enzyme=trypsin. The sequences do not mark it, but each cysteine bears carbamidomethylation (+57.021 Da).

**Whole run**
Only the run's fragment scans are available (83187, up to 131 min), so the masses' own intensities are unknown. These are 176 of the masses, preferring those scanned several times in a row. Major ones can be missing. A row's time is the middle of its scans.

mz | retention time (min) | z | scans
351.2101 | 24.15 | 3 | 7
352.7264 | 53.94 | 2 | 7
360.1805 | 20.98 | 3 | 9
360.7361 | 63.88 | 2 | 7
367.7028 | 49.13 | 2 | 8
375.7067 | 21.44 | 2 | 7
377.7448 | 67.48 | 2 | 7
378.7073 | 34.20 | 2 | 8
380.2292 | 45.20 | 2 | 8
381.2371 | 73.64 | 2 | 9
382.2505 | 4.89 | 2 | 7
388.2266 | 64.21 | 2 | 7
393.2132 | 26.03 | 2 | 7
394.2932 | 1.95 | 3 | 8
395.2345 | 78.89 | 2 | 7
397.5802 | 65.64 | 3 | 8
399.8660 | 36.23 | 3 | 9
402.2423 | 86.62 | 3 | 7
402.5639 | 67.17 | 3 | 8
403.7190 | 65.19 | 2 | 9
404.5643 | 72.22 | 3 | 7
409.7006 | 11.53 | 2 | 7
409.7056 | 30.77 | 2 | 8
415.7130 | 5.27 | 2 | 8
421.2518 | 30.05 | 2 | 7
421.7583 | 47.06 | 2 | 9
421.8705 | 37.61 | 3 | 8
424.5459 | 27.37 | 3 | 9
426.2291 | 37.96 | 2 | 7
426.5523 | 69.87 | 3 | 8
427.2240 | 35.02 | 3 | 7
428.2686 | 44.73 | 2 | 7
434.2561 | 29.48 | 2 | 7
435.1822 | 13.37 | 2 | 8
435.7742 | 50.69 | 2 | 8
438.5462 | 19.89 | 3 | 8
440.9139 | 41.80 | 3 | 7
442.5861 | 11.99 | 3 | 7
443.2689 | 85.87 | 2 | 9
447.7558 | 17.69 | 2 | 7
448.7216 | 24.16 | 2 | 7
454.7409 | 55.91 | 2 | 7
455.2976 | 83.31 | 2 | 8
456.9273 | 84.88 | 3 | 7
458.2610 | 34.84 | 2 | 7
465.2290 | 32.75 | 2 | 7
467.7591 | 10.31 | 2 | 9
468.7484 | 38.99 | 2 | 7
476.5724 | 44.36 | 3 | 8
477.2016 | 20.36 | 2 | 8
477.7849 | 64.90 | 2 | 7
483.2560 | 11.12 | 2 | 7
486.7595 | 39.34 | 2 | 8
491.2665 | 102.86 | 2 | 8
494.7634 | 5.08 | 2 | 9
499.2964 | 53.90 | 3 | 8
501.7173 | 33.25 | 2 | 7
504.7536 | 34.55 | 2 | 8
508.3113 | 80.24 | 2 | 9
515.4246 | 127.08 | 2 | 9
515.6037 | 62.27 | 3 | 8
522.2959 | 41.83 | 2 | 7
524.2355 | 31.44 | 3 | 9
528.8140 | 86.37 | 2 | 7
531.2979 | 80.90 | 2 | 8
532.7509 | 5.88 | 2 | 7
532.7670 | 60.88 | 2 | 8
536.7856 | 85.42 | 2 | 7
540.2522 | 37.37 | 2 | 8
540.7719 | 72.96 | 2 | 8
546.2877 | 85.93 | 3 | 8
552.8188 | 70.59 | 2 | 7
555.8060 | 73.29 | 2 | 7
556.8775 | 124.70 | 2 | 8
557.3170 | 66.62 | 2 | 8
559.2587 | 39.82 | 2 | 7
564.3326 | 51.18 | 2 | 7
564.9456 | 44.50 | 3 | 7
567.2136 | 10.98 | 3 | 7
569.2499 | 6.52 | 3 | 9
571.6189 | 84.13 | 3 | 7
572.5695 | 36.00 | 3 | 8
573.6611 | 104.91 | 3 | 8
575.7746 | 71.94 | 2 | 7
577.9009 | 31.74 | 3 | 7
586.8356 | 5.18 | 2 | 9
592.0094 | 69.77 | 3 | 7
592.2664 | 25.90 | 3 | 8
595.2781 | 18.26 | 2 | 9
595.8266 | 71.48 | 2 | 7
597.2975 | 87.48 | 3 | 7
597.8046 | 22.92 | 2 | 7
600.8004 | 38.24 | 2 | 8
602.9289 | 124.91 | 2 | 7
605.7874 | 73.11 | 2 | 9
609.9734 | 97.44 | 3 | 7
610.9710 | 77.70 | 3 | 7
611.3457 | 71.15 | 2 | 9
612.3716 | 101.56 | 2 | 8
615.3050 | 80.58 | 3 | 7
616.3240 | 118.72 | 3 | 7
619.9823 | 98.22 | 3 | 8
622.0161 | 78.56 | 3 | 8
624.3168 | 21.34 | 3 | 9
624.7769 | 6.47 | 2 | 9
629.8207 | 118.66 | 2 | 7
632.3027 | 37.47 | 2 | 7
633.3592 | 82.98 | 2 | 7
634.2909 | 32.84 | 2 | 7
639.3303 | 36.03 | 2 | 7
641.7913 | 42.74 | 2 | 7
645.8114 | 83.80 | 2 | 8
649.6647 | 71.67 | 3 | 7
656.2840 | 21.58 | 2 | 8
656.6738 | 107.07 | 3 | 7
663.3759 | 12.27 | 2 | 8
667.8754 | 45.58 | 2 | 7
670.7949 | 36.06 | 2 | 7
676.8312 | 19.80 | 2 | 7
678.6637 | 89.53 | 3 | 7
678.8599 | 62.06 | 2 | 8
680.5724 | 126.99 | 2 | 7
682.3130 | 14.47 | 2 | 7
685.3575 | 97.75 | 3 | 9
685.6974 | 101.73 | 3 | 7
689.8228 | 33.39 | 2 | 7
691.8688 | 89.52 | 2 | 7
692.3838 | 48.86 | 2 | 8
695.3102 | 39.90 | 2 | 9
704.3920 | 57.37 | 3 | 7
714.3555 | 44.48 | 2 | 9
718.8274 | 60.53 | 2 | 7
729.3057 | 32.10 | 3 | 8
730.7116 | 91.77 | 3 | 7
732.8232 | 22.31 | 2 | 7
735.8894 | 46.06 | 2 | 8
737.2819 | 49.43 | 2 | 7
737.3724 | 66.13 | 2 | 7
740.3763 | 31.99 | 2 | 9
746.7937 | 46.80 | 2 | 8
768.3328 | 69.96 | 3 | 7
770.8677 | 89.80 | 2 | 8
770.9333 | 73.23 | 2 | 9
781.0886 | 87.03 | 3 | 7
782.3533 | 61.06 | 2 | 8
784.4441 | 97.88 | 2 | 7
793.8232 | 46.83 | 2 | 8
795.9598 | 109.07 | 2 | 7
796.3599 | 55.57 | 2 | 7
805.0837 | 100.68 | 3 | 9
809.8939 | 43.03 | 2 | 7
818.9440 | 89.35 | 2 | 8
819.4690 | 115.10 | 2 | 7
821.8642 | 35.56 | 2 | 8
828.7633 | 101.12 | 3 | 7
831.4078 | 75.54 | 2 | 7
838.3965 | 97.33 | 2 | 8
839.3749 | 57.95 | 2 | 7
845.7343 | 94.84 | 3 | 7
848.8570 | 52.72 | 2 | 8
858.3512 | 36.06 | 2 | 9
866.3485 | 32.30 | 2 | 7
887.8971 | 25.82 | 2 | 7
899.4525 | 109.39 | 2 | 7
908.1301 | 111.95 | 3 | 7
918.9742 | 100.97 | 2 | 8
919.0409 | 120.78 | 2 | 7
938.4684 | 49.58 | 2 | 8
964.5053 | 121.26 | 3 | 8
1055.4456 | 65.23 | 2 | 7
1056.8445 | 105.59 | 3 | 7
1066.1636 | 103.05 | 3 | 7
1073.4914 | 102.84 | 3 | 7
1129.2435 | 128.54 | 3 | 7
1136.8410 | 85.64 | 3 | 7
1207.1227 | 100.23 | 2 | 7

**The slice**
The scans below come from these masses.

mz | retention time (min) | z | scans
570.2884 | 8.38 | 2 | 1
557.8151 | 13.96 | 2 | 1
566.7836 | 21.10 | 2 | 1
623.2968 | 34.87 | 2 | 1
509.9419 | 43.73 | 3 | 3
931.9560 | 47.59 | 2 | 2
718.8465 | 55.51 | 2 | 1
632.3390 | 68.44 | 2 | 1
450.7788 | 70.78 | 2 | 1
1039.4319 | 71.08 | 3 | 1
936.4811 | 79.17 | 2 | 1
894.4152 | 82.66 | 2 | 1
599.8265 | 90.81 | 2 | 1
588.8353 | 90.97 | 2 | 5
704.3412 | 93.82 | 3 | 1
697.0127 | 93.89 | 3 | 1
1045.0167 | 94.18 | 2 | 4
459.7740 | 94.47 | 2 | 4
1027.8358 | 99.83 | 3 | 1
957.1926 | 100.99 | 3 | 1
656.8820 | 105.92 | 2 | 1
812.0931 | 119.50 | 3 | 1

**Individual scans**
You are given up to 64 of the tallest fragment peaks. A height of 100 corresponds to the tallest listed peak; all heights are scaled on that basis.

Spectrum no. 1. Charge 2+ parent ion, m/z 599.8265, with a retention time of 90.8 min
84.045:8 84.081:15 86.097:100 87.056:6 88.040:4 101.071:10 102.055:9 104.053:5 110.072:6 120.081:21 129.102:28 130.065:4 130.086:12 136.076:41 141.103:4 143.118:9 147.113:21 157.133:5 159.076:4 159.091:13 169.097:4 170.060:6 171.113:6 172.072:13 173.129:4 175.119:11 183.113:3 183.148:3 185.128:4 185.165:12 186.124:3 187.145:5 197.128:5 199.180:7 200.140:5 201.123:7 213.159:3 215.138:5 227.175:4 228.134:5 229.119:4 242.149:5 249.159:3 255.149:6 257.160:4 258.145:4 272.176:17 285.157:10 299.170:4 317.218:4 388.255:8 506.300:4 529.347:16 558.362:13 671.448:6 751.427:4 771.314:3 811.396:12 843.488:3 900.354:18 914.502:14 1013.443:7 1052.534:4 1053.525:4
What each peak is:
| m/z | ion |
|---|---|
| 86.097 | immonium L/I |
| 136.076 | immonium Y |
| 129.102 | y1-H2O |
| 147.113 | y1 |
| 84.081 | immonium K-NH3 |
| 914.502 | y7 |
| 172.072 | b2 |
| 811.396 | b7 |
| 130.086 | y1-NH3 |
| 285.157 | b3 |
| 101.071 | immonium Q |
| 143.118 | internal GI-CO |
| 388.255 | y3 |
| 84.045 | immonium Q-NH3 |
| 199.180 | internal II-CO |
| 171.113 | internal GI |
| 87.056 | a1 |
| 242.149 | internal LQ |
| 227.175 | internal II |
| 751.427 | y6 |
| 1052.534 | b9 |
| 257.160 | a3 |
| 258.145 | y2-NH3 |
Ranked matches:
1. NGIYIIDLQK plus a sodium ion in place of a proton (+21.982 Da), site not determined (prob. 0.90)

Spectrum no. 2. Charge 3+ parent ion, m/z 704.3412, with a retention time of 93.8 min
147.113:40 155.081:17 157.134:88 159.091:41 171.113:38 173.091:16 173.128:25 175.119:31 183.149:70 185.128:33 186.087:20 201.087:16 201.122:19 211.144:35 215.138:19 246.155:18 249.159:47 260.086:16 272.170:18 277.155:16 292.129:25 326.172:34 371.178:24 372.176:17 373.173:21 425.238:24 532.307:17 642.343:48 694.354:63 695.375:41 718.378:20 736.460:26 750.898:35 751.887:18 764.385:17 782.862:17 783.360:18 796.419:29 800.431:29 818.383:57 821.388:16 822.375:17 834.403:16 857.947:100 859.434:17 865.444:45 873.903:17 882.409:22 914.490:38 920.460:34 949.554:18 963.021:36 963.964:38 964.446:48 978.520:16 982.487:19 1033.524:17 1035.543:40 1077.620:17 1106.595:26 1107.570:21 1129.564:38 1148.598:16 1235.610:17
What each peak is:
| m/z | ion |
|---|---|
| 157.134 | a2 |
| 818.383 | y15++ |
| 695.375 | y6 |
| 159.091 | immonium W |
| 147.113 | y1 |
| 185.128 | b2 |
| 796.419 | y7 |
| 882.409 | y16++ |
| 982.487 | y8 |
| 783.360 | y14++ 13C |
| 532.307 | y5 |
| 782.862 | y14++ |
| 873.903 | y16-NH3++ |
Ranked matches:
1. AIYQASGSTIDWTYSQGIK and a sodium ion in place of a proton (+21.982 Da), position not fixed by the fragments (prob. 0.90)

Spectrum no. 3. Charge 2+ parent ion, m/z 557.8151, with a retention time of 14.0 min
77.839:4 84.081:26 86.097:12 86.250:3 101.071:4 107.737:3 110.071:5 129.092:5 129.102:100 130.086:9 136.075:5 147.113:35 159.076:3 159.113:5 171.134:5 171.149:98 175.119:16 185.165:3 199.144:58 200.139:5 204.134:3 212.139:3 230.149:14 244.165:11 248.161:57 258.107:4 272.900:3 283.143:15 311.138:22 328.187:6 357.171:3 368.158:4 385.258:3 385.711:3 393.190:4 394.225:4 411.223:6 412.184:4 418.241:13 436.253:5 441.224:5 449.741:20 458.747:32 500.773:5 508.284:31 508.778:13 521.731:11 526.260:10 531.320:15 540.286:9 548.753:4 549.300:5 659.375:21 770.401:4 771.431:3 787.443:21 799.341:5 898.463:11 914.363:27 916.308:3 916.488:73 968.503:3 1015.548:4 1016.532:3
What each peak is:
| m/z | ion |
|---|---|
| 129.102 | y1-H2O |
| 171.149 | a2 |
| 916.488 | y7 |
| 199.144 | b2 |
| 147.113 | y1 |
| 458.747 | y7++ |
| 508.284 | y8++ |
| 84.081 | immonium K-NH3 |
| 787.443 | y6 |
| 659.375 | y5 |
| 449.741 | y7-H2O++ |
| 531.320 | y4 |
| 418.241 | y3 |
| 86.097 | immonium L/I |
| 898.463 | y7-H2O |
| 130.086 | y1-NH3 |
| 328.187 | b3 |
| 549.300 | precursor-NH3++ |
| 258.107 | internal EQ |
| 394.225 | y6++ |
| 101.071 | immonium Q |
| 1015.548 | y8 |
| 385.711 | y6-NH3++ |
| 968.503 | b8 |
Ranked matches:
1. VVEQQIRDK (prob. 0.99)

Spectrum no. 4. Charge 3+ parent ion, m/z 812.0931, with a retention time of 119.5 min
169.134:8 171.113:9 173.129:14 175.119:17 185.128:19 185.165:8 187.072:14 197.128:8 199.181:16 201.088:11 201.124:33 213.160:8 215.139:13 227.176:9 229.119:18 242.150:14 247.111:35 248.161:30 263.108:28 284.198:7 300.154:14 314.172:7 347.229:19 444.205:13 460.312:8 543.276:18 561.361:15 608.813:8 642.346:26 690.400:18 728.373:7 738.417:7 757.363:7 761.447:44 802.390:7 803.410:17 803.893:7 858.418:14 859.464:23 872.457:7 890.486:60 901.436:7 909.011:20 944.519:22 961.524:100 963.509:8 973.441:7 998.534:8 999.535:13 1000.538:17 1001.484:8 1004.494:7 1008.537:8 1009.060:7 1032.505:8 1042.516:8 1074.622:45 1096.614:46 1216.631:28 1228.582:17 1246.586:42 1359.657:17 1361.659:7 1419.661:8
What each peak is:
| m/z | ion |
|---|---|
| 961.524 | y9 |
| 890.486 | y8 |
| 1074.622 | y10 |
| 761.447 | y7 |
| 1246.586 | b12 |
| 201.124 | b2 |
| 248.161 | y2 |
| 642.346 | b6 |
| 185.128 | internal LA |
| 347.229 | y3 |
| 690.400 | y6 |
| 543.276 | b5 |
| 1228.582 | b12-H2O |
| 1359.657 | b13 |
| 199.181 | internal IL-CO |
| 561.361 | y5 |
| 300.154 | internal GEI |
| 858.418 | b8 |
| 173.129 | a2 |
| 187.072 | internal GE |
| 215.139 | internal TL |
| 444.205 | b4 |
| 201.088 | internal AE |
| 227.176 | internal IL |
| 460.312 | y4 |
| 213.160 | internal LV |
| 185.165 | internal LV-CO |
| 1042.516 | b10-H2O |
| 197.128 | internal TL-H2O |
| 872.457 | y8-H2O |
| 757.363 | b7 |
| 314.172 | internal DVV |
Ranked matches:
1. LSQDVVDTTTGEILAEAETLVTK as its M+1 isotope (prob. 0.99)

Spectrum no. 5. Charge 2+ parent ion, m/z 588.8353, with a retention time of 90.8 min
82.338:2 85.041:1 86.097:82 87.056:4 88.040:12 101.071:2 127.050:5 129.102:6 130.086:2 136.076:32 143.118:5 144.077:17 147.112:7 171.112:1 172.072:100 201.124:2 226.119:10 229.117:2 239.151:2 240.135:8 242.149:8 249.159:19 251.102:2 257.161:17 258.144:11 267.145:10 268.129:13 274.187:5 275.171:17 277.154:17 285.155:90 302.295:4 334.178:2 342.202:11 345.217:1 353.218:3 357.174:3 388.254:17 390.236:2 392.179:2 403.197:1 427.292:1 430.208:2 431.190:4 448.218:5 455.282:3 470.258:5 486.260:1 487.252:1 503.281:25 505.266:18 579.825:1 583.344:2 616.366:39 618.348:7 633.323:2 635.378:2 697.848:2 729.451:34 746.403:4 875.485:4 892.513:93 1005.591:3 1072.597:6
Relative to scan 1, this peptide measures about 21.98 Da lighter. The peaks in common include that scan's b2, b3, y1 and y3. Shifted by that mass: that scan's y6 to 729.451, y7 to 892.513.
What each peak is:
| m/z | ion |
|---|---|
| 172.072 | b2 |
| 892.513 | y7 |
| 285.155 | b3 |
| 86.097 | immonium L/I |
| 616.366 | y5 |
| 729.451 | y6 |
| 136.076 | immonium Y |
| 503.281 | y4 |
| 249.159 | internal IY-CO |
| 505.266 | internal YIID |
| 388.254 | y3 |
| 257.161 | a3 |
| 277.154 | internal IY |
| 144.077 | a2 |
| 275.171 | y2 |
| 268.129 | b3-NH3 |
| 88.040 | immonium D |
| 258.144 | y2-NH3 |
| 342.202 | internal IID |
| 267.145 | b3-H2O |
| 242.149 | internal LQ |
| 147.112 | y1 |
| 129.102 | y1-H2O |
| 448.218 | b4 |
| 143.118 | internal GI-CO |
| 470.258 | internal IDLQ |
| 87.056 | a1 |
| 431.190 | b4-NH3 |
| 875.485 | y7-NH3 |
| 357.174 | internal DLQ |
| 1005.591 | y8 |
| 455.282 | internal IIDL |
| 229.117 | internal ID |
| 101.071 | immonium Q |
| 130.086 | y1-NH3 |
| 334.178 | internal GIY |
| 430.208 | b4-H2O |
| 201.124 | internal ID-CO |
| 390.236 | internal IYI |
| 171.112 | internal GI |
| 486.260 | y4-NH3 |
| 579.825 | precursor-H2O++ |
Ranked matches:
1. NGIYIIDLQK (prob. 0.99)

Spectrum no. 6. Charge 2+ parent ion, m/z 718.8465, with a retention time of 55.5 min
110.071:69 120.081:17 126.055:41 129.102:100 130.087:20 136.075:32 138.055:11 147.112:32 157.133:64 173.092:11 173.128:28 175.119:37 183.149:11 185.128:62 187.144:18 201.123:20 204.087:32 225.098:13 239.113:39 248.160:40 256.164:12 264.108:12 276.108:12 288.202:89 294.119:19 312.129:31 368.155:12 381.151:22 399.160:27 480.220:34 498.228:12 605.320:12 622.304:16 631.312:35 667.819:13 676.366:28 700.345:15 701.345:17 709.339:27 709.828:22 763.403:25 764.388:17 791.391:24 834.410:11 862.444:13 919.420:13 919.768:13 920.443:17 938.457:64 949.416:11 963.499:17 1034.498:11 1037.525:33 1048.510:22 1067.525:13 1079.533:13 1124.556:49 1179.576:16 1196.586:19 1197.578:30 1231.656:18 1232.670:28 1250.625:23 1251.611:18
What each peak is:
| m/z | ion |
|---|---|
| 288.202 | y2 |
| 110.071 | immonium H |
| 938.457 | y8 |
| 1124.556 | y10 |
| 175.119 | y1 |
| 631.312 | y11++ |
| 480.220 | b5-H2O |
| 1037.525 | y9 |
| 312.129 | b3 |
| 676.366 | y6 |
| 399.160 | b4 |
| 709.339 | precursor-H2O++ |
| 791.391 | y7 |
| 381.151 | b4-H2O |
| 709.828 | precursor-NH3++ |
| 294.119 | b3-H2O |
| 920.443 | y8-H2O |
| 120.081 | immonium F |
| 622.304 | y11-H2O++ |
| 225.098 | internal SH |
| 498.228 | b5 |
| 173.092 | internal TA |
Ranked matches:
1. SSHSVFDTTADLR as its M+1 isotope (prob. 0.99)

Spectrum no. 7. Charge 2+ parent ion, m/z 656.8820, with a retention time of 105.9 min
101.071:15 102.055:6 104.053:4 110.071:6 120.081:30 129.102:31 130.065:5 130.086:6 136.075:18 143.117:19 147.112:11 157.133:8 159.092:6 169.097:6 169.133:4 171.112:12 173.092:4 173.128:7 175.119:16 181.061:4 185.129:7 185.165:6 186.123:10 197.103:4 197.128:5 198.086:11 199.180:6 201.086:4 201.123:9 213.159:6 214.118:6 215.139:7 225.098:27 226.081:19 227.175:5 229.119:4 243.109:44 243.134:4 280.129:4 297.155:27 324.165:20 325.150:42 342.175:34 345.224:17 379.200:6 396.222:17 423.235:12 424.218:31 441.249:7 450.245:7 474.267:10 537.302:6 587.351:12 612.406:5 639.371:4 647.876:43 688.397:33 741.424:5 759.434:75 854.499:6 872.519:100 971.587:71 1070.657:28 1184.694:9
What each peak is:
| m/z | ion |
|---|---|
| 872.519 | y8 |
| 759.434 | y7 |
| 971.587 | y9 |
| 243.109 | b2 |
| 647.876 | precursor-H2O++ |
| 325.150 | b3-NH3 |
| 342.175 | b3 |
| 688.397 | y6 |
| 424.218 | b4-NH3 |
| 1070.657 | y10 |
| 225.098 | b2-H2O |
| 324.165 | b3-H2O |
| 143.117 | internal GL-CO |
| 226.081 | b2-NH3 |
| 345.224 | y3 |
| 175.119 | y1 |
| 101.071 | a1 |
| 423.235 | b4-H2O |
| 587.351 | y5 |
| 171.112 | internal GL |
| 186.123 | internal NV-CO |
| 474.267 | y4 |
| 1184.694 | y11 |
| 157.133 | internal LA-CO |
| 185.129 | internal LA |
| 441.249 | b4 |
| 215.139 | internal TI |
| 214.118 | internal NV |
| 185.165 | internal VL-CO |
| 213.159 | internal VL |
| 102.055 | immonium E |
| 537.302 | b5-NH3 |
| 197.128 | internal TI-H2O |
| 741.424 | y7-H2O |
| 243.134 | internal IE |
| 173.092 | internal AT |
Ranked matches:
1. QNVVLATIEGLR (prob. 0.99)

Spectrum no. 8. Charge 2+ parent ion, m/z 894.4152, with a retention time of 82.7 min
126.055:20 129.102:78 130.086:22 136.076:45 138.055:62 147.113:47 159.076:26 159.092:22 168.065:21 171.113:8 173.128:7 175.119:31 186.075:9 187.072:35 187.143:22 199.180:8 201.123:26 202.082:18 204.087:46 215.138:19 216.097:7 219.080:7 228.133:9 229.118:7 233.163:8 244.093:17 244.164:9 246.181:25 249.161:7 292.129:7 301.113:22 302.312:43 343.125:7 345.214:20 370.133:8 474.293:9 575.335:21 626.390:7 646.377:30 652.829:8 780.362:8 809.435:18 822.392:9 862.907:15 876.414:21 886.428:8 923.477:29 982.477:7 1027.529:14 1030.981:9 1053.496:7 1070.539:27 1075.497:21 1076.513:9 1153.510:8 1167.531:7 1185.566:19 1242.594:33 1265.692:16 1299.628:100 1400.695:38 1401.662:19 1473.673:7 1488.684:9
What each peak is:
| m/z | ion |
|---|---|
| 1299.628 | y12 |
| 129.102 | y1-H2O |
| 147.113 | y1 |
| 136.076 | immonium Y |
| 1400.695 | y13 |
| 187.072 | b2 |
| 1242.594 | y11 |
| 646.377 | y6 |
| 923.477 | y8 |
| 1070.539 | y9 |
| 201.123 | internal DL-CO |
| 159.076 | a2 |
| 246.181 | y2 |
| 301.113 | b3 |
| 130.086 | y1-NH3 |
| 575.335 | y5 |
| 1185.566 | y10 |
| 202.082 | internal NS |
| 809.435 | y7 |
| 244.093 | internal EN |
| 474.293 | y4 |
| 370.133 | b4-H2O |
| 216.097 | internal TGG |
| 229.118 | internal DL |
Ranked matches:
1. GENSTGGDFNYATDLVK (prob. 0.90)

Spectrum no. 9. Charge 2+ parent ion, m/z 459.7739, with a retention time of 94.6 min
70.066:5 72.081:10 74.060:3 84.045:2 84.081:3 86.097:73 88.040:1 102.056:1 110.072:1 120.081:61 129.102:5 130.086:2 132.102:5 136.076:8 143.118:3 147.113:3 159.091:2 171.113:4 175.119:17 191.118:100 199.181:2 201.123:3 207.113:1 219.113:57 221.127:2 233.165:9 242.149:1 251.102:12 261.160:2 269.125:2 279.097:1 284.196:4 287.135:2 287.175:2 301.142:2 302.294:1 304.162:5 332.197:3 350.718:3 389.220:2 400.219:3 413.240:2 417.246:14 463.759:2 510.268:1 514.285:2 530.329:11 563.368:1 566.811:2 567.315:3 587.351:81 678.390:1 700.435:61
What each peak is: no ion series assigned
Ranked matches: unidentified

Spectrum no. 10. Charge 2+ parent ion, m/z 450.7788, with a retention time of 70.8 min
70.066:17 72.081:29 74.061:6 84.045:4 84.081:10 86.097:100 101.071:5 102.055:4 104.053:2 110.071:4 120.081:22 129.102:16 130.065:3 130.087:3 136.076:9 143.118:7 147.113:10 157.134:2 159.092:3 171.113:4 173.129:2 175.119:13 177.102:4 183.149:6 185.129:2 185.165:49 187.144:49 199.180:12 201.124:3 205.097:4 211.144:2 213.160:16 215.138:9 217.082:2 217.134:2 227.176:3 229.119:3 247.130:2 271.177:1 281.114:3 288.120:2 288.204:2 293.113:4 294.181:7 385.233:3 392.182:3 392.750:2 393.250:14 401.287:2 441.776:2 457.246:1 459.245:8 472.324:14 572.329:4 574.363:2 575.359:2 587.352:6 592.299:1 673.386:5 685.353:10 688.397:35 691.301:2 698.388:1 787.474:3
What each peak is:
| m/z | ion |
|---|---|
| 86.097 | immonium L/I |
| 185.165 | a2 |
| 688.397 | y6 |
| 72.081 | immonium V |
| 213.160 | b2 |
| 472.324 | y4 |
| 175.119 | y1 |
| 199.180 | internal IL-CO |
| 294.181 | y5++ |
| 587.352 | y5 |
| 74.061 | immonium T |
| 227.176 | internal IL |
| 201.124 | internal VT |
| 385.233 | y7-H2O++ |
| 787.474 | y7 |
| 401.287 | y3 |
| 157.134 | internal AI-CO |
| 173.129 | internal VT-CO |
| 288.120 | internal TDA |
| 217.082 | internal TD |
| 288.204 | y2 |
| 185.129 | internal AI |
| 441.776 | precursor-H2O++ |
| 271.177 | y2-NH3 |
Ranked matches:
1. LVTDAILR (prob. 0.98)

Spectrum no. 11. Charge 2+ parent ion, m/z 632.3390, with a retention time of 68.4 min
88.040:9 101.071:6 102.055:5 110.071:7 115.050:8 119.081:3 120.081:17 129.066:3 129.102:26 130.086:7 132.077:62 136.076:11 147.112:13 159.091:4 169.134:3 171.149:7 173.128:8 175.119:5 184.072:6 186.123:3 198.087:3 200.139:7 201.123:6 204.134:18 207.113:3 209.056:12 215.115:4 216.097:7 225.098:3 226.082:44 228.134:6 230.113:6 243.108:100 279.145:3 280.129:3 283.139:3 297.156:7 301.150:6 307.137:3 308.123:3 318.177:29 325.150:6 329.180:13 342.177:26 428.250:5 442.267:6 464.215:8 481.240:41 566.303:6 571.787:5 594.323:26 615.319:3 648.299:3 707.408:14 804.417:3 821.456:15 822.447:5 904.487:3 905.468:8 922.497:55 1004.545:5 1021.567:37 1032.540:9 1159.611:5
What each peak is:
| m/z | ion |
|---|---|
| 243.108 | b2 |
| 922.497 | y8 |
| 226.082 | b2-NH3 |
| 481.240 | y4 |
| 1021.567 | y9 |
| 318.177 | y3 |
| 594.323 | y5 |
| 342.177 | b3 |
| 129.102 | y1-H2O |
| 204.134 | y2 |
| 821.456 | y7 |
| 707.408 | y6 |
| 329.180 | internal QVT |
| 147.112 | y1 |
| 136.076 | immonium Y |
| 905.468 | y8-NH3 |
| 464.215 | y4-NH3 |
| 173.128 | internal VT-CO |
| 200.139 | internal QV-CO |
| 216.097 | internal TN |
| 130.086 | y1-NH3 |
| 442.267 | internal TNLL |
| 201.123 | internal VT |
| 101.071 | immonium Q |
| 228.134 | internal QV |
| 301.150 | y3-NH3 |
| 325.150 | b3-NH3 |
| 428.250 | internal VTNL |
| 1004.545 | y9-NH3 |
| 215.115 | a2 |
| 198.087 | internal TN-H2O |
| 225.098 | b2-H2O |
| 904.487 | y8-H2O |
| 186.123 | y2-H2O |
| 804.417 | y7-NH3 |
Ranked matches:
1. NQVTNLLYNGK (prob. 0.99)

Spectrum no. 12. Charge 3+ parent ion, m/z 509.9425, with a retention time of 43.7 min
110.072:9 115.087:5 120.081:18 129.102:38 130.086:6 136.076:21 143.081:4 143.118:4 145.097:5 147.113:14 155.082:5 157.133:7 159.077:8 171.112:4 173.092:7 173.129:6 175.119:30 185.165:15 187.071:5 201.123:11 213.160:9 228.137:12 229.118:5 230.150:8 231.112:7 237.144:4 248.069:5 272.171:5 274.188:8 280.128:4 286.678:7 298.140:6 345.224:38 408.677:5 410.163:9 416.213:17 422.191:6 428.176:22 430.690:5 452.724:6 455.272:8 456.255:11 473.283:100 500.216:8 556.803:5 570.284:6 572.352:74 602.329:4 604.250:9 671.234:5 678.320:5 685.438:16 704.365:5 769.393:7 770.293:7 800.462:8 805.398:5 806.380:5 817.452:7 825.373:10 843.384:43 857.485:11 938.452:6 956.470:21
What each peak is:
| m/z | ion |
|---|---|
| 473.283 | y4 |
| 572.352 | y5 |
| 843.384 | b9 |
| 345.224 | y3 |
| 175.119 | y1 |
| 428.176 | internal PGTGD |
| 956.470 | b10 |
| 416.213 | b4 |
| 685.438 | y6 |
| 185.165 | internal IV-CO |
| 201.123 | internal DI-CO |
| 857.485 | y8 |
| 456.255 | y4-NH3 |
| 825.373 | b9-H2O |
| 213.160 | internal IV |
| 230.150 | b2 |
| 274.188 | y2 |
| 159.077 | internal GT |
| 455.272 | y4-H2O |
| 800.462 | y7 |
| 286.678 | y5++ |
| 570.284 | b6 |
| 422.191 | b9++ |
| 938.452 | b10-H2O |
| 556.803 | y11++ |
| 155.082 | internal PG |
| 187.071 | internal GE |
| 229.118 | internal DI |
| 171.112 | internal AV |
| 237.144 | y4++ |
| 143.118 | internal AV-CO |
Ranked matches:
1. TKGEPGTGDIVQAVR (prob. 0.99)

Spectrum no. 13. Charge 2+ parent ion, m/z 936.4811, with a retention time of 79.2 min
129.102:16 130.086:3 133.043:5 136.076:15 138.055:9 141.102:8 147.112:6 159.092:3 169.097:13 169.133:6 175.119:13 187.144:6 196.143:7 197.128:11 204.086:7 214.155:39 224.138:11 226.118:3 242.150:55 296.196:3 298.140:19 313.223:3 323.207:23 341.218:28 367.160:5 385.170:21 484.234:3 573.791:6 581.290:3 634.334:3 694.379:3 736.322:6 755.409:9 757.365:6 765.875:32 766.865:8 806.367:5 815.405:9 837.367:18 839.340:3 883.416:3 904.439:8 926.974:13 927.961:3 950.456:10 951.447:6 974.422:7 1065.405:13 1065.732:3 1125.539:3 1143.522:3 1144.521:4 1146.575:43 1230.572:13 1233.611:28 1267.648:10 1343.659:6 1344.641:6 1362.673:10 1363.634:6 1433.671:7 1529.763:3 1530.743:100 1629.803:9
What each peak is:
| m/z | ion |
|---|---|
| 1530.743 | y13 |
| 242.150 | b2 |
| 1146.575 | y9 |
| 214.155 | a2 |
| 765.875 | y13++ |
| 341.218 | b3 |
| 1233.611 | y10 |
| 323.207 | b3-H2O |
| 385.170 | internal PAES |
| 298.140 | internal PAE |
| 837.367 | y6 |
| 175.119 | y1 |
| 926.974 | precursor-H2O++ |
| 169.097 | internal PA |
| 197.128 | internal VP |
| 224.138 | b2-H2O |
| 950.456 | y7 |
| 1629.803 | y14 |
| 815.405 | y14++ |
| 141.102 | internal PA-CO |
| 1433.671 | y12 |
| 169.133 | internal VP-CO |
| 573.791 | y9++ |
| 736.322 | y5 |
| 1344.641 | y11-H2O |
| 757.365 | y13-NH3++ |
| 133.043 | immonium C(cam) |
| 581.290 | internal PAESPV |
| 313.223 | a3 |
Ranked matches:
1. QIVPAESPVITCQCIR as its M+1 isotope (prob. 0.99)

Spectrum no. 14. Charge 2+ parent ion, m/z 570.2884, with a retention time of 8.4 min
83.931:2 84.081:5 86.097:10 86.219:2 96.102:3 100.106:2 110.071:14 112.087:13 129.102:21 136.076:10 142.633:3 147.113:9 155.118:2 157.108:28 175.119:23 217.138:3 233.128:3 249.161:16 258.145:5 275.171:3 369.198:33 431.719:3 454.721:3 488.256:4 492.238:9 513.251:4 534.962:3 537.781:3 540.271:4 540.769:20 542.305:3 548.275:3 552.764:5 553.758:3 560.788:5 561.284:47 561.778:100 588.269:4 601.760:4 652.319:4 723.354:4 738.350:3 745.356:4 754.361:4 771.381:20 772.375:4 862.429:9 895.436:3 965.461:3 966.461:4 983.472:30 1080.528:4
What each peak is:
| m/z | ion |
|---|---|
| 561.778 | precursor-NH3++ |
| 561.284 | precursor-H2O++ |
| 369.198 | y3 |
| 983.472 | y9 |
| 157.108 | y1-H2O |
| 175.119 | y1 |
| 771.381 | b7 |
| 110.071 | immonium H |
| 112.087 | immonium R-NH3 |
| 136.076 | immonium Y |
| 492.238 | y9++ |
| 488.256 | b4 |
| 652.319 | y6 |
| 754.361 | b7-NH3 |
| 723.354 | y7 |
| 454.721 | b8++ |
| 965.461 | b9 |
Ranked matches:
1. RPYAPGEHGR (prob. 0.99)

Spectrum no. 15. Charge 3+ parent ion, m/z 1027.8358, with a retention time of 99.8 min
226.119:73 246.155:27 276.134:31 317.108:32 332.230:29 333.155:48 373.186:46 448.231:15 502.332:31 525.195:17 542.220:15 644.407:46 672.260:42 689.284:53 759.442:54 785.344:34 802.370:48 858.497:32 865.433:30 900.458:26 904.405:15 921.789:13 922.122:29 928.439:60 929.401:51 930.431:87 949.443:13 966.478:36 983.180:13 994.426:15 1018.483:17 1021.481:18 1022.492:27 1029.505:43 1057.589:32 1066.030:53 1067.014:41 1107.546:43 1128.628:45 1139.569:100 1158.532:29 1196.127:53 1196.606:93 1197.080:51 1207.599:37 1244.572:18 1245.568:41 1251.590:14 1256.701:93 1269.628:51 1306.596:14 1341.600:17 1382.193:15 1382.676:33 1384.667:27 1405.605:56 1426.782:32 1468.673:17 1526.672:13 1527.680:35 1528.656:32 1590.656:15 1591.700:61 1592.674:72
What each peak is:
| m/z | ion |
|---|---|
| 1139.569 | y23++ |
| 1256.701 | y14 |
| 226.119 | internal PQ |
| 759.442 | y8 |
| 689.284 | b6 |
| 1066.030 | y22++ |
| 1269.628 | y25++ |
| 802.370 | b7 |
| 373.186 | internal PQF |
| 644.407 | y7 |
| 1128.628 | y12 |
| 672.260 | b6-NH3 |
| 1245.568 | b11-NH3 |
| 966.478 | y20++ |
| 785.344 | b7-NH3 |
| 1057.589 | y11 |
| 317.108 | b3 |
| 858.497 | y9 |
| 1426.782 | y16 |
| 502.332 | y5 |
| 276.134 | internal QF |
| 922.122 | y27+++ 13C |
| 332.230 | y3 |
| 900.458 | y19-H2O++ |
| 1244.572 | b11-H2O |
| 1021.481 | precursor-NH3+++ |
| 525.195 | b5-NH3 |
| 1382.193 | y27++ |
| 542.220 | b5 |
| 921.789 | y27+++ |
| 949.443 | b8 |
Ranked matches:
1. SDNPQFIFAQNDEM[Oxidation]GLGAAQAVDAAGLKGK as its M+2 isotope (prob. 0.99)

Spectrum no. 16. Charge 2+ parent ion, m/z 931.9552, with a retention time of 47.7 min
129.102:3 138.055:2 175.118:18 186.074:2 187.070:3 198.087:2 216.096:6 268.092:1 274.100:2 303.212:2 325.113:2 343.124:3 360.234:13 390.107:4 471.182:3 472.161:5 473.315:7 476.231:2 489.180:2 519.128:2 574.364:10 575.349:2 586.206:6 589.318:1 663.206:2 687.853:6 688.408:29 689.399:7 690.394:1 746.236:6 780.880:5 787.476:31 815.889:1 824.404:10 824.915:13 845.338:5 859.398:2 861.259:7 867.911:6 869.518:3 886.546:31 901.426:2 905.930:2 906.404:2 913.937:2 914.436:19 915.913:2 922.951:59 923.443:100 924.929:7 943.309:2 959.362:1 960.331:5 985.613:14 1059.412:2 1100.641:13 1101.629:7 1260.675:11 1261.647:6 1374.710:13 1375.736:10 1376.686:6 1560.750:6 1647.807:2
What each peak is:
| m/z | ion |
|---|---|
| 923.443 | precursor-NH3++ |
| 922.951 | precursor-H2O++ |
| 886.546 | y8 |
| 787.476 | y7 |
| 688.408 | y6 |
| 175.118 | y1 |
| 985.613 | y9 |
| 1100.641 | y10 |
| 360.234 | y3 |
| 1374.710 | y12 |
| 1260.675 | y11 |
| 824.404 | y15++ |
| 574.364 | y5 |
| 473.315 | y4 |
| 861.259 | b8-NH3 |
| 1560.750 | y14 |
| 867.911 | y16++ |
| 687.853 | y12++ |
| 216.096 | b2 |
| 746.236 | b7-NH3 |
| 586.206 | b6-NH3 |
| 472.161 | b5-NH3 |
| 780.880 | y14++ |
| 960.331 | b9-NH3 |
| 390.107 | internal NCD |
| 187.070 | internal GE |
| 869.518 | y8-NH3 |
| 343.124 | b4-NH3 |
| 471.182 | b5-H2O |
| 274.100 | internal SGE |
| 303.212 | y2 |
| 1059.412 | b10-NH3 |
| 198.087 | b2-H2O |
| 1647.807 | y15 |
| 859.398 | y16-NH3++ |
| 815.889 | y15-NH3++ |
| 959.362 | b9-H2O |
Ranked matches:
1. QSSGENCDVVVNTLGKR (prob. 0.99)

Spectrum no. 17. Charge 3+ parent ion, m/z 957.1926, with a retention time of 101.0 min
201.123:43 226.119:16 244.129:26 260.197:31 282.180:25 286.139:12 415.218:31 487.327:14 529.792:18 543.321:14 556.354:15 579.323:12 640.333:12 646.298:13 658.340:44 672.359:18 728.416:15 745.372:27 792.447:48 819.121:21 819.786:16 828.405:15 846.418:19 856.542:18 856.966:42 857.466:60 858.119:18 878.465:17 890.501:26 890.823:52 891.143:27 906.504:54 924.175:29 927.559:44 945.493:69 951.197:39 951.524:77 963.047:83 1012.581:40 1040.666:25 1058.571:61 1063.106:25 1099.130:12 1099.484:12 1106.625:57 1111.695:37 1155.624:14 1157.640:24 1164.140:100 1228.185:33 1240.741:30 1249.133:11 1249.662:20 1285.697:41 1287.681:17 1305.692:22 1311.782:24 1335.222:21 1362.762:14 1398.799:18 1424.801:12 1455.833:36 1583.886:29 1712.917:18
What each peak is:
| m/z | ion |
|---|---|
| 1164.140 | y23++ |
| 963.047 | y19++ |
| 951.524 | precursor-NH3+++ |
| 945.493 | b9 |
| 1058.571 | b10 |
| 857.466 | y25+++ |
| 1106.625 | y22++ |
| 906.504 | y18++ |
| 792.447 | y16++ |
| 658.340 | b6 |
| 927.559 | y8 |
| 201.123 | b2 |
| 856.966 | y17++ |
| 1285.697 | y25++ |
| 1012.581 | y20++ |
| 951.197 | precursor-H2O+++ |
| 1111.695 | y10 |
| 1455.833 | y14 |
| 1228.185 | y24++ |
| 260.197 | y2 |
| 415.218 | b4 |
| 1240.741 | y11 |
| 1583.886 | y16 |
| 924.175 | y27+++ |
| 745.372 | b7 |
| 244.129 | internal DK |
| 282.180 | b3-H2O |
| 1063.106 | y21++ |
| 1040.666 | y9 |
| 1157.640 | b11 |
| 1311.782 | y12 |
| 1305.692 | b26++ |
| 1335.222 | y26++ |
| 846.418 | b8 |
| 856.542 | y7 |
| 1712.917 | y17 |
| 672.359 | b13++ |
| 1398.799 | y13 |
| 529.792 | b10++ |
| 728.416 | y14++ |
| 828.405 | b8-H2O |
| 556.354 | y10++ |
| 1155.624 | y23-NH3++ |
| 487.327 | y4 |
| 543.321 | b5 |
| 640.333 | b6-H2O |
| 579.323 | b11++ |
| 286.139 | internal VEG |
| 1249.133 | b25++ |
Ranked matches:
1. VTVDKDSTVIVEGAGSAEAIANRVNLIK (prob. 0.99)

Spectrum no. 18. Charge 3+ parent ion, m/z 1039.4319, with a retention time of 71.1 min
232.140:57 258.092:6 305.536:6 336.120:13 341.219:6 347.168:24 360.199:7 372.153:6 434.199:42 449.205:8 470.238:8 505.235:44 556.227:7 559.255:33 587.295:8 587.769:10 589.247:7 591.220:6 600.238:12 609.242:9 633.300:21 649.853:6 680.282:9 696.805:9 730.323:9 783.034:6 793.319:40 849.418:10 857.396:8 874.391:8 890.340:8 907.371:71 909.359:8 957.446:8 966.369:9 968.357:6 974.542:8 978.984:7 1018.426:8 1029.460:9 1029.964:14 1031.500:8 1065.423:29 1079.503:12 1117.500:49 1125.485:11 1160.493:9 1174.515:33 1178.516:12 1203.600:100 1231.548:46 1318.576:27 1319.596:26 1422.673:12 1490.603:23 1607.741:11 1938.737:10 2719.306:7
What each peak is:
| m/z | ion |
|---|---|
| 907.371 | y8 |
| 232.140 | y2 |
| 1117.500 | y10 |
| 1231.548 | y12 |
| 505.235 | y5 |
| 434.199 | y4 |
| 793.319 | y7 |
| 1174.515 | y11 |
| 559.255 | y10++ |
| 1065.423 | b11 |
| 1318.576 | y13 |
| 347.168 | y3 |
| 1490.603 | y15 |
| 633.300 | y6 |
| 336.120 | b3 |
| 1178.516 | b12 |
| 1938.737 | y19 |
| 587.769 | y11++ |
| 680.282 | b6 |
| 966.369 | b10 |
| 1160.493 | b12-H2O |
| 609.242 | b5 |
| 730.323 | b8-CH4SO |
| 890.340 | y8-NH3 |
| 909.359 | b9 |
| 449.205 | b4 |
| 591.220 | b5-H2O |
Ranked matches:
1. TSM[Oxidation]ICAGGDGVISSCNGDSGGPLNCQASDGR (prob. 0.99)

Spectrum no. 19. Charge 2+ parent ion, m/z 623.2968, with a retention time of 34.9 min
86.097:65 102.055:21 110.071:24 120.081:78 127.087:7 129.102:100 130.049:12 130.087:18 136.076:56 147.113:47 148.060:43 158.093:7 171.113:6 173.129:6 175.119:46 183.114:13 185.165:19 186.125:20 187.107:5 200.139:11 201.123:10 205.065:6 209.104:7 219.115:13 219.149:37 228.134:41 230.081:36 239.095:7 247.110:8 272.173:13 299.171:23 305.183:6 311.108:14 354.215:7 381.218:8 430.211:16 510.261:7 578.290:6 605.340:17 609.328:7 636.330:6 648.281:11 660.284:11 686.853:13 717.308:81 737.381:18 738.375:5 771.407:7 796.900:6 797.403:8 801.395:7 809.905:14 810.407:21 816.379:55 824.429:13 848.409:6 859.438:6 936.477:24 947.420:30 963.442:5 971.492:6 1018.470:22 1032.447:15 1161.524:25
What each peak is:
| m/z | ion |
|---|---|
| 717.308 | y6 |
| 816.379 | y7 |
| 175.119 | y1 |
| 228.134 | b3 |
| 947.420 | y8 |
| 299.171 | b4 |
| 1018.470 | y9 |
| 430.211 | b5 |
| 272.173 | y2 |
| 200.139 | a3 |
| 660.284 | y5 |
| 158.093 | y1-NH3 |
Ranked matches:
1. GAVAMVGCNNPR (prob. 0.99)

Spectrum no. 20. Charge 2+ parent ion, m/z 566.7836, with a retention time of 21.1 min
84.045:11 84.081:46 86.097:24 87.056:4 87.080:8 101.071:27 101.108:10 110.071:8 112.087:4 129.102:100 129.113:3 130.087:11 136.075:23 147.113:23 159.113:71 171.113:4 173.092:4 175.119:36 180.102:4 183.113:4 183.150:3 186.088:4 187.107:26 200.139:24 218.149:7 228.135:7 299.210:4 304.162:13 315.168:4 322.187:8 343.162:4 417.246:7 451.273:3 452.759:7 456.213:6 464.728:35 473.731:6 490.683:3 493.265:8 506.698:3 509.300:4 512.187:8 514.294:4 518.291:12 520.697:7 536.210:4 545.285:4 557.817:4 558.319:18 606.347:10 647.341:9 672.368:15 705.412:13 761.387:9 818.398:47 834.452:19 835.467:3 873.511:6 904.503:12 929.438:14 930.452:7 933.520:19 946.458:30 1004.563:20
What each peak is:
| m/z | ion |
|---|---|
| 159.113 | a2 |
| 818.398 | y7 |
| 175.119 | y1 |
| 464.728 | y8-H2O++ |
| 946.458 | y8 |
| 101.071 | immonium Q |
| 187.107 | b2 |
| 86.097 | immonium L/I |
| 929.438 | y8-NH3 |
| 304.162 | y2 |
| 518.291 | y4 |
| 84.045 | immonium E-H2O |
| 647.341 | y5 |
| 761.387 | y6 |
| 417.246 | y3 |
| 473.731 | y8++ |
| 87.056 | immonium N |
| 112.087 | immonium R-NH3 |
| 315.168 | b3 |
| 129.113 | immonium R |
Ranked matches:
1. SVQGNETIER (prob. 0.99)
Another precursor seems to contribute: KAVEVITSSAK (2+, m/z 566.83): y1 147.113, b2 200.139, y2 218.149, b3 299.210, y5 493.265, y6 606.347, y7 705.412, y8 834.452, y9 933.520, y10 1004.563

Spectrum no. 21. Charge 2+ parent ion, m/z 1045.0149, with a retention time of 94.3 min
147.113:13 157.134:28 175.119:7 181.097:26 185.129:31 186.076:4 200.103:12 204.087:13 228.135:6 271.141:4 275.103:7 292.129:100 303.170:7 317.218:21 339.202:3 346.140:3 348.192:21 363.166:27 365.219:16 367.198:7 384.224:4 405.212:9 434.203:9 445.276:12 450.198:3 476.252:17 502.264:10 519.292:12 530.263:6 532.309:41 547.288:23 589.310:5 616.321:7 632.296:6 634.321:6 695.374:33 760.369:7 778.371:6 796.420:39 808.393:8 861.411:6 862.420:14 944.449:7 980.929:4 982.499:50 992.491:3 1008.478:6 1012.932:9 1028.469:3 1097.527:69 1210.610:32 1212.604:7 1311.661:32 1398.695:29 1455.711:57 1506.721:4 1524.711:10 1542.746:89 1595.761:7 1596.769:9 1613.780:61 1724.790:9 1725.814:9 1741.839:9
Compared with scan 2, the neutral mass is about 21.99 Da lighter. Recurring here: scan 2's b2, y1, y5, y6, y7 and y8.
What each peak is:
| m/z | ion |
|---|---|
| 292.129 | internal YQ |
| 1542.746 | y14 |
| 1097.527 | y9 |
| 1613.780 | y15 |
| 1455.711 | y13 |
| 982.499 | y8 |
| 532.309 | y5 |
| 796.420 | y7 |
| 695.374 | y6 |
| 1311.661 | y11 |
| 1210.610 | y10 |
| 185.129 | b2 |
| 1398.695 | y12 |
| 157.134 | a2 |
| 363.166 | internal YQA |
| 547.288 | b5 |
| 348.192 | b3 |
| 317.218 | y3 |
| 476.252 | b4 |
| 862.420 | y16-H2O++ |
| 147.113 | y1 |
| 445.276 | y4 |
| 519.292 | a5 |
| 200.103 | internal QA |
| 1596.769 | y15-NH3 |
| 405.212 | internal IYQ |
| 1741.839 | y16 |
| 944.449 | y17-NH3++ |
| 1595.761 | y15-H2O |
| 760.369 | b8-H2O |
| 530.263 | b5-NH3 |
| 634.321 | b6 |
| 861.411 | b9-H2O |
| 778.371 | b8 |
| 450.198 | internal YQAS |
Ranked matches:
1. AIYQASGSTIDWTYSQGIK (prob. 0.99)

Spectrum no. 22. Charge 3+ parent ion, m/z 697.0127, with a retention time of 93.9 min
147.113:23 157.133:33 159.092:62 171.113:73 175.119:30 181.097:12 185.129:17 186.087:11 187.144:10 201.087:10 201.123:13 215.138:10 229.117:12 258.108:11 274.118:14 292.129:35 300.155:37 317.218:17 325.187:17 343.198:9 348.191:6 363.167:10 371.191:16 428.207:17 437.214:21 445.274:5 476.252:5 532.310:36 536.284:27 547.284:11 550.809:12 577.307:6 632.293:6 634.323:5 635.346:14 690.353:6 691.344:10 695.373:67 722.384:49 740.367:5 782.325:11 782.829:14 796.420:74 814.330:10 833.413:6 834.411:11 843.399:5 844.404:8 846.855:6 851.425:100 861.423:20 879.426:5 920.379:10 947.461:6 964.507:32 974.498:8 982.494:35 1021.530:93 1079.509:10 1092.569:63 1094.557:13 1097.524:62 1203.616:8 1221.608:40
Same neutral mass as scan 21, at another charge and at about the same time. Shared peaks include scan 21's y1, y3, y4, y5, y6, y7, y8 and y9.
What each peak is:
| m/z | ion |
|---|---|
| 796.420 | y7 |
| 695.373 | y6 |
| 1097.524 | y9 |
| 159.092 | immonium W |
| 532.310 | y5 |
| 982.494 | y8 |
| 157.133 | a2 |
| 147.113 | y1 |
| 861.423 | b9-H2O |
| 317.218 | y3 |
| 185.129 | b2 |
| 547.284 | b5 |
| 1079.509 | y9-H2O |
| 363.167 | internal YQA |
| 691.344 | b7 |
| 974.498 | b10-H2O |
| 348.191 | b3 |
| 445.274 | y4 |
| 634.323 | b6 |
| 476.252 | b4 |
| 879.426 | b9 |
Ranked matches:
1. AIYQASGSTIDWTYSQGIK (prob. 0.99)
Another precursor seems to contribute: AVEAGIESVVFDR (2+, m/z 696.36): b2 171.113, y1 175.119, b3 300.155, b4 371.191, y3 437.214, y4 536.284, y6 722.384, y7 851.425, y8 964.507, y9 1021.530, y10 1092.569, y11 1221.608

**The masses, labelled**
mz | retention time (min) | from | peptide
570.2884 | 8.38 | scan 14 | RPYAPGEHGR
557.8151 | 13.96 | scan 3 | VVEQQIRDK
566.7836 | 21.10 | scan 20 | SVQGNETIER
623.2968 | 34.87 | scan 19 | GAVAMVGCNNPR
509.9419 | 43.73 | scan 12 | TKGEPGTGDIVQAVR
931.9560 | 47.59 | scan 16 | QSSGENCDVVVNTLGKR
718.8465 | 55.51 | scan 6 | SSHSVFDTTADLR as its M+1 isotope
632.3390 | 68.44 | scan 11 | NQVTNLLYNGK
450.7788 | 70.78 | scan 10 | LVTDAILR
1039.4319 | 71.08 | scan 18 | TSM[Oxidation]ICAGGDGVISSCNGDSGGPLNCQASDGR
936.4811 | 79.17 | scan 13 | QIVPAESPVITCQCIR as its M+1 isotope
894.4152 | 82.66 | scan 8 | GENSTGGDFNYATDLVK
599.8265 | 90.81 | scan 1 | NGIYIIDLQK with a sodium ion in place of a proton (+21.982 Da) (unlocalised)
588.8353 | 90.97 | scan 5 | NGIYIIDLQK
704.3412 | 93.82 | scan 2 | AIYQASGSTIDWTYSQGIK with a sodium ion in place of a proton (+21.982 Da); the site is not settled
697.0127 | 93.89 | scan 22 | AIYQASGSTIDWTYSQGIK
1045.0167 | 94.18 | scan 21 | AIYQASGSTIDWTYSQGIK
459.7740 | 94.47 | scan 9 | no label
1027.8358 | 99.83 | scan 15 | SDNPQFIFAQNDEM[Oxidation]GLGAAQAVDAAGLKGK as its M+2 isotope
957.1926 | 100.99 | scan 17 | VTVDKDSTVIVEGAGSAEAIANRVNLIK
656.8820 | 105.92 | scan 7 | QNVVLATIEGLR
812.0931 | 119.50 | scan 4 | LSQDVVDTTTGEILAEAETLVTK as its M+1 isotope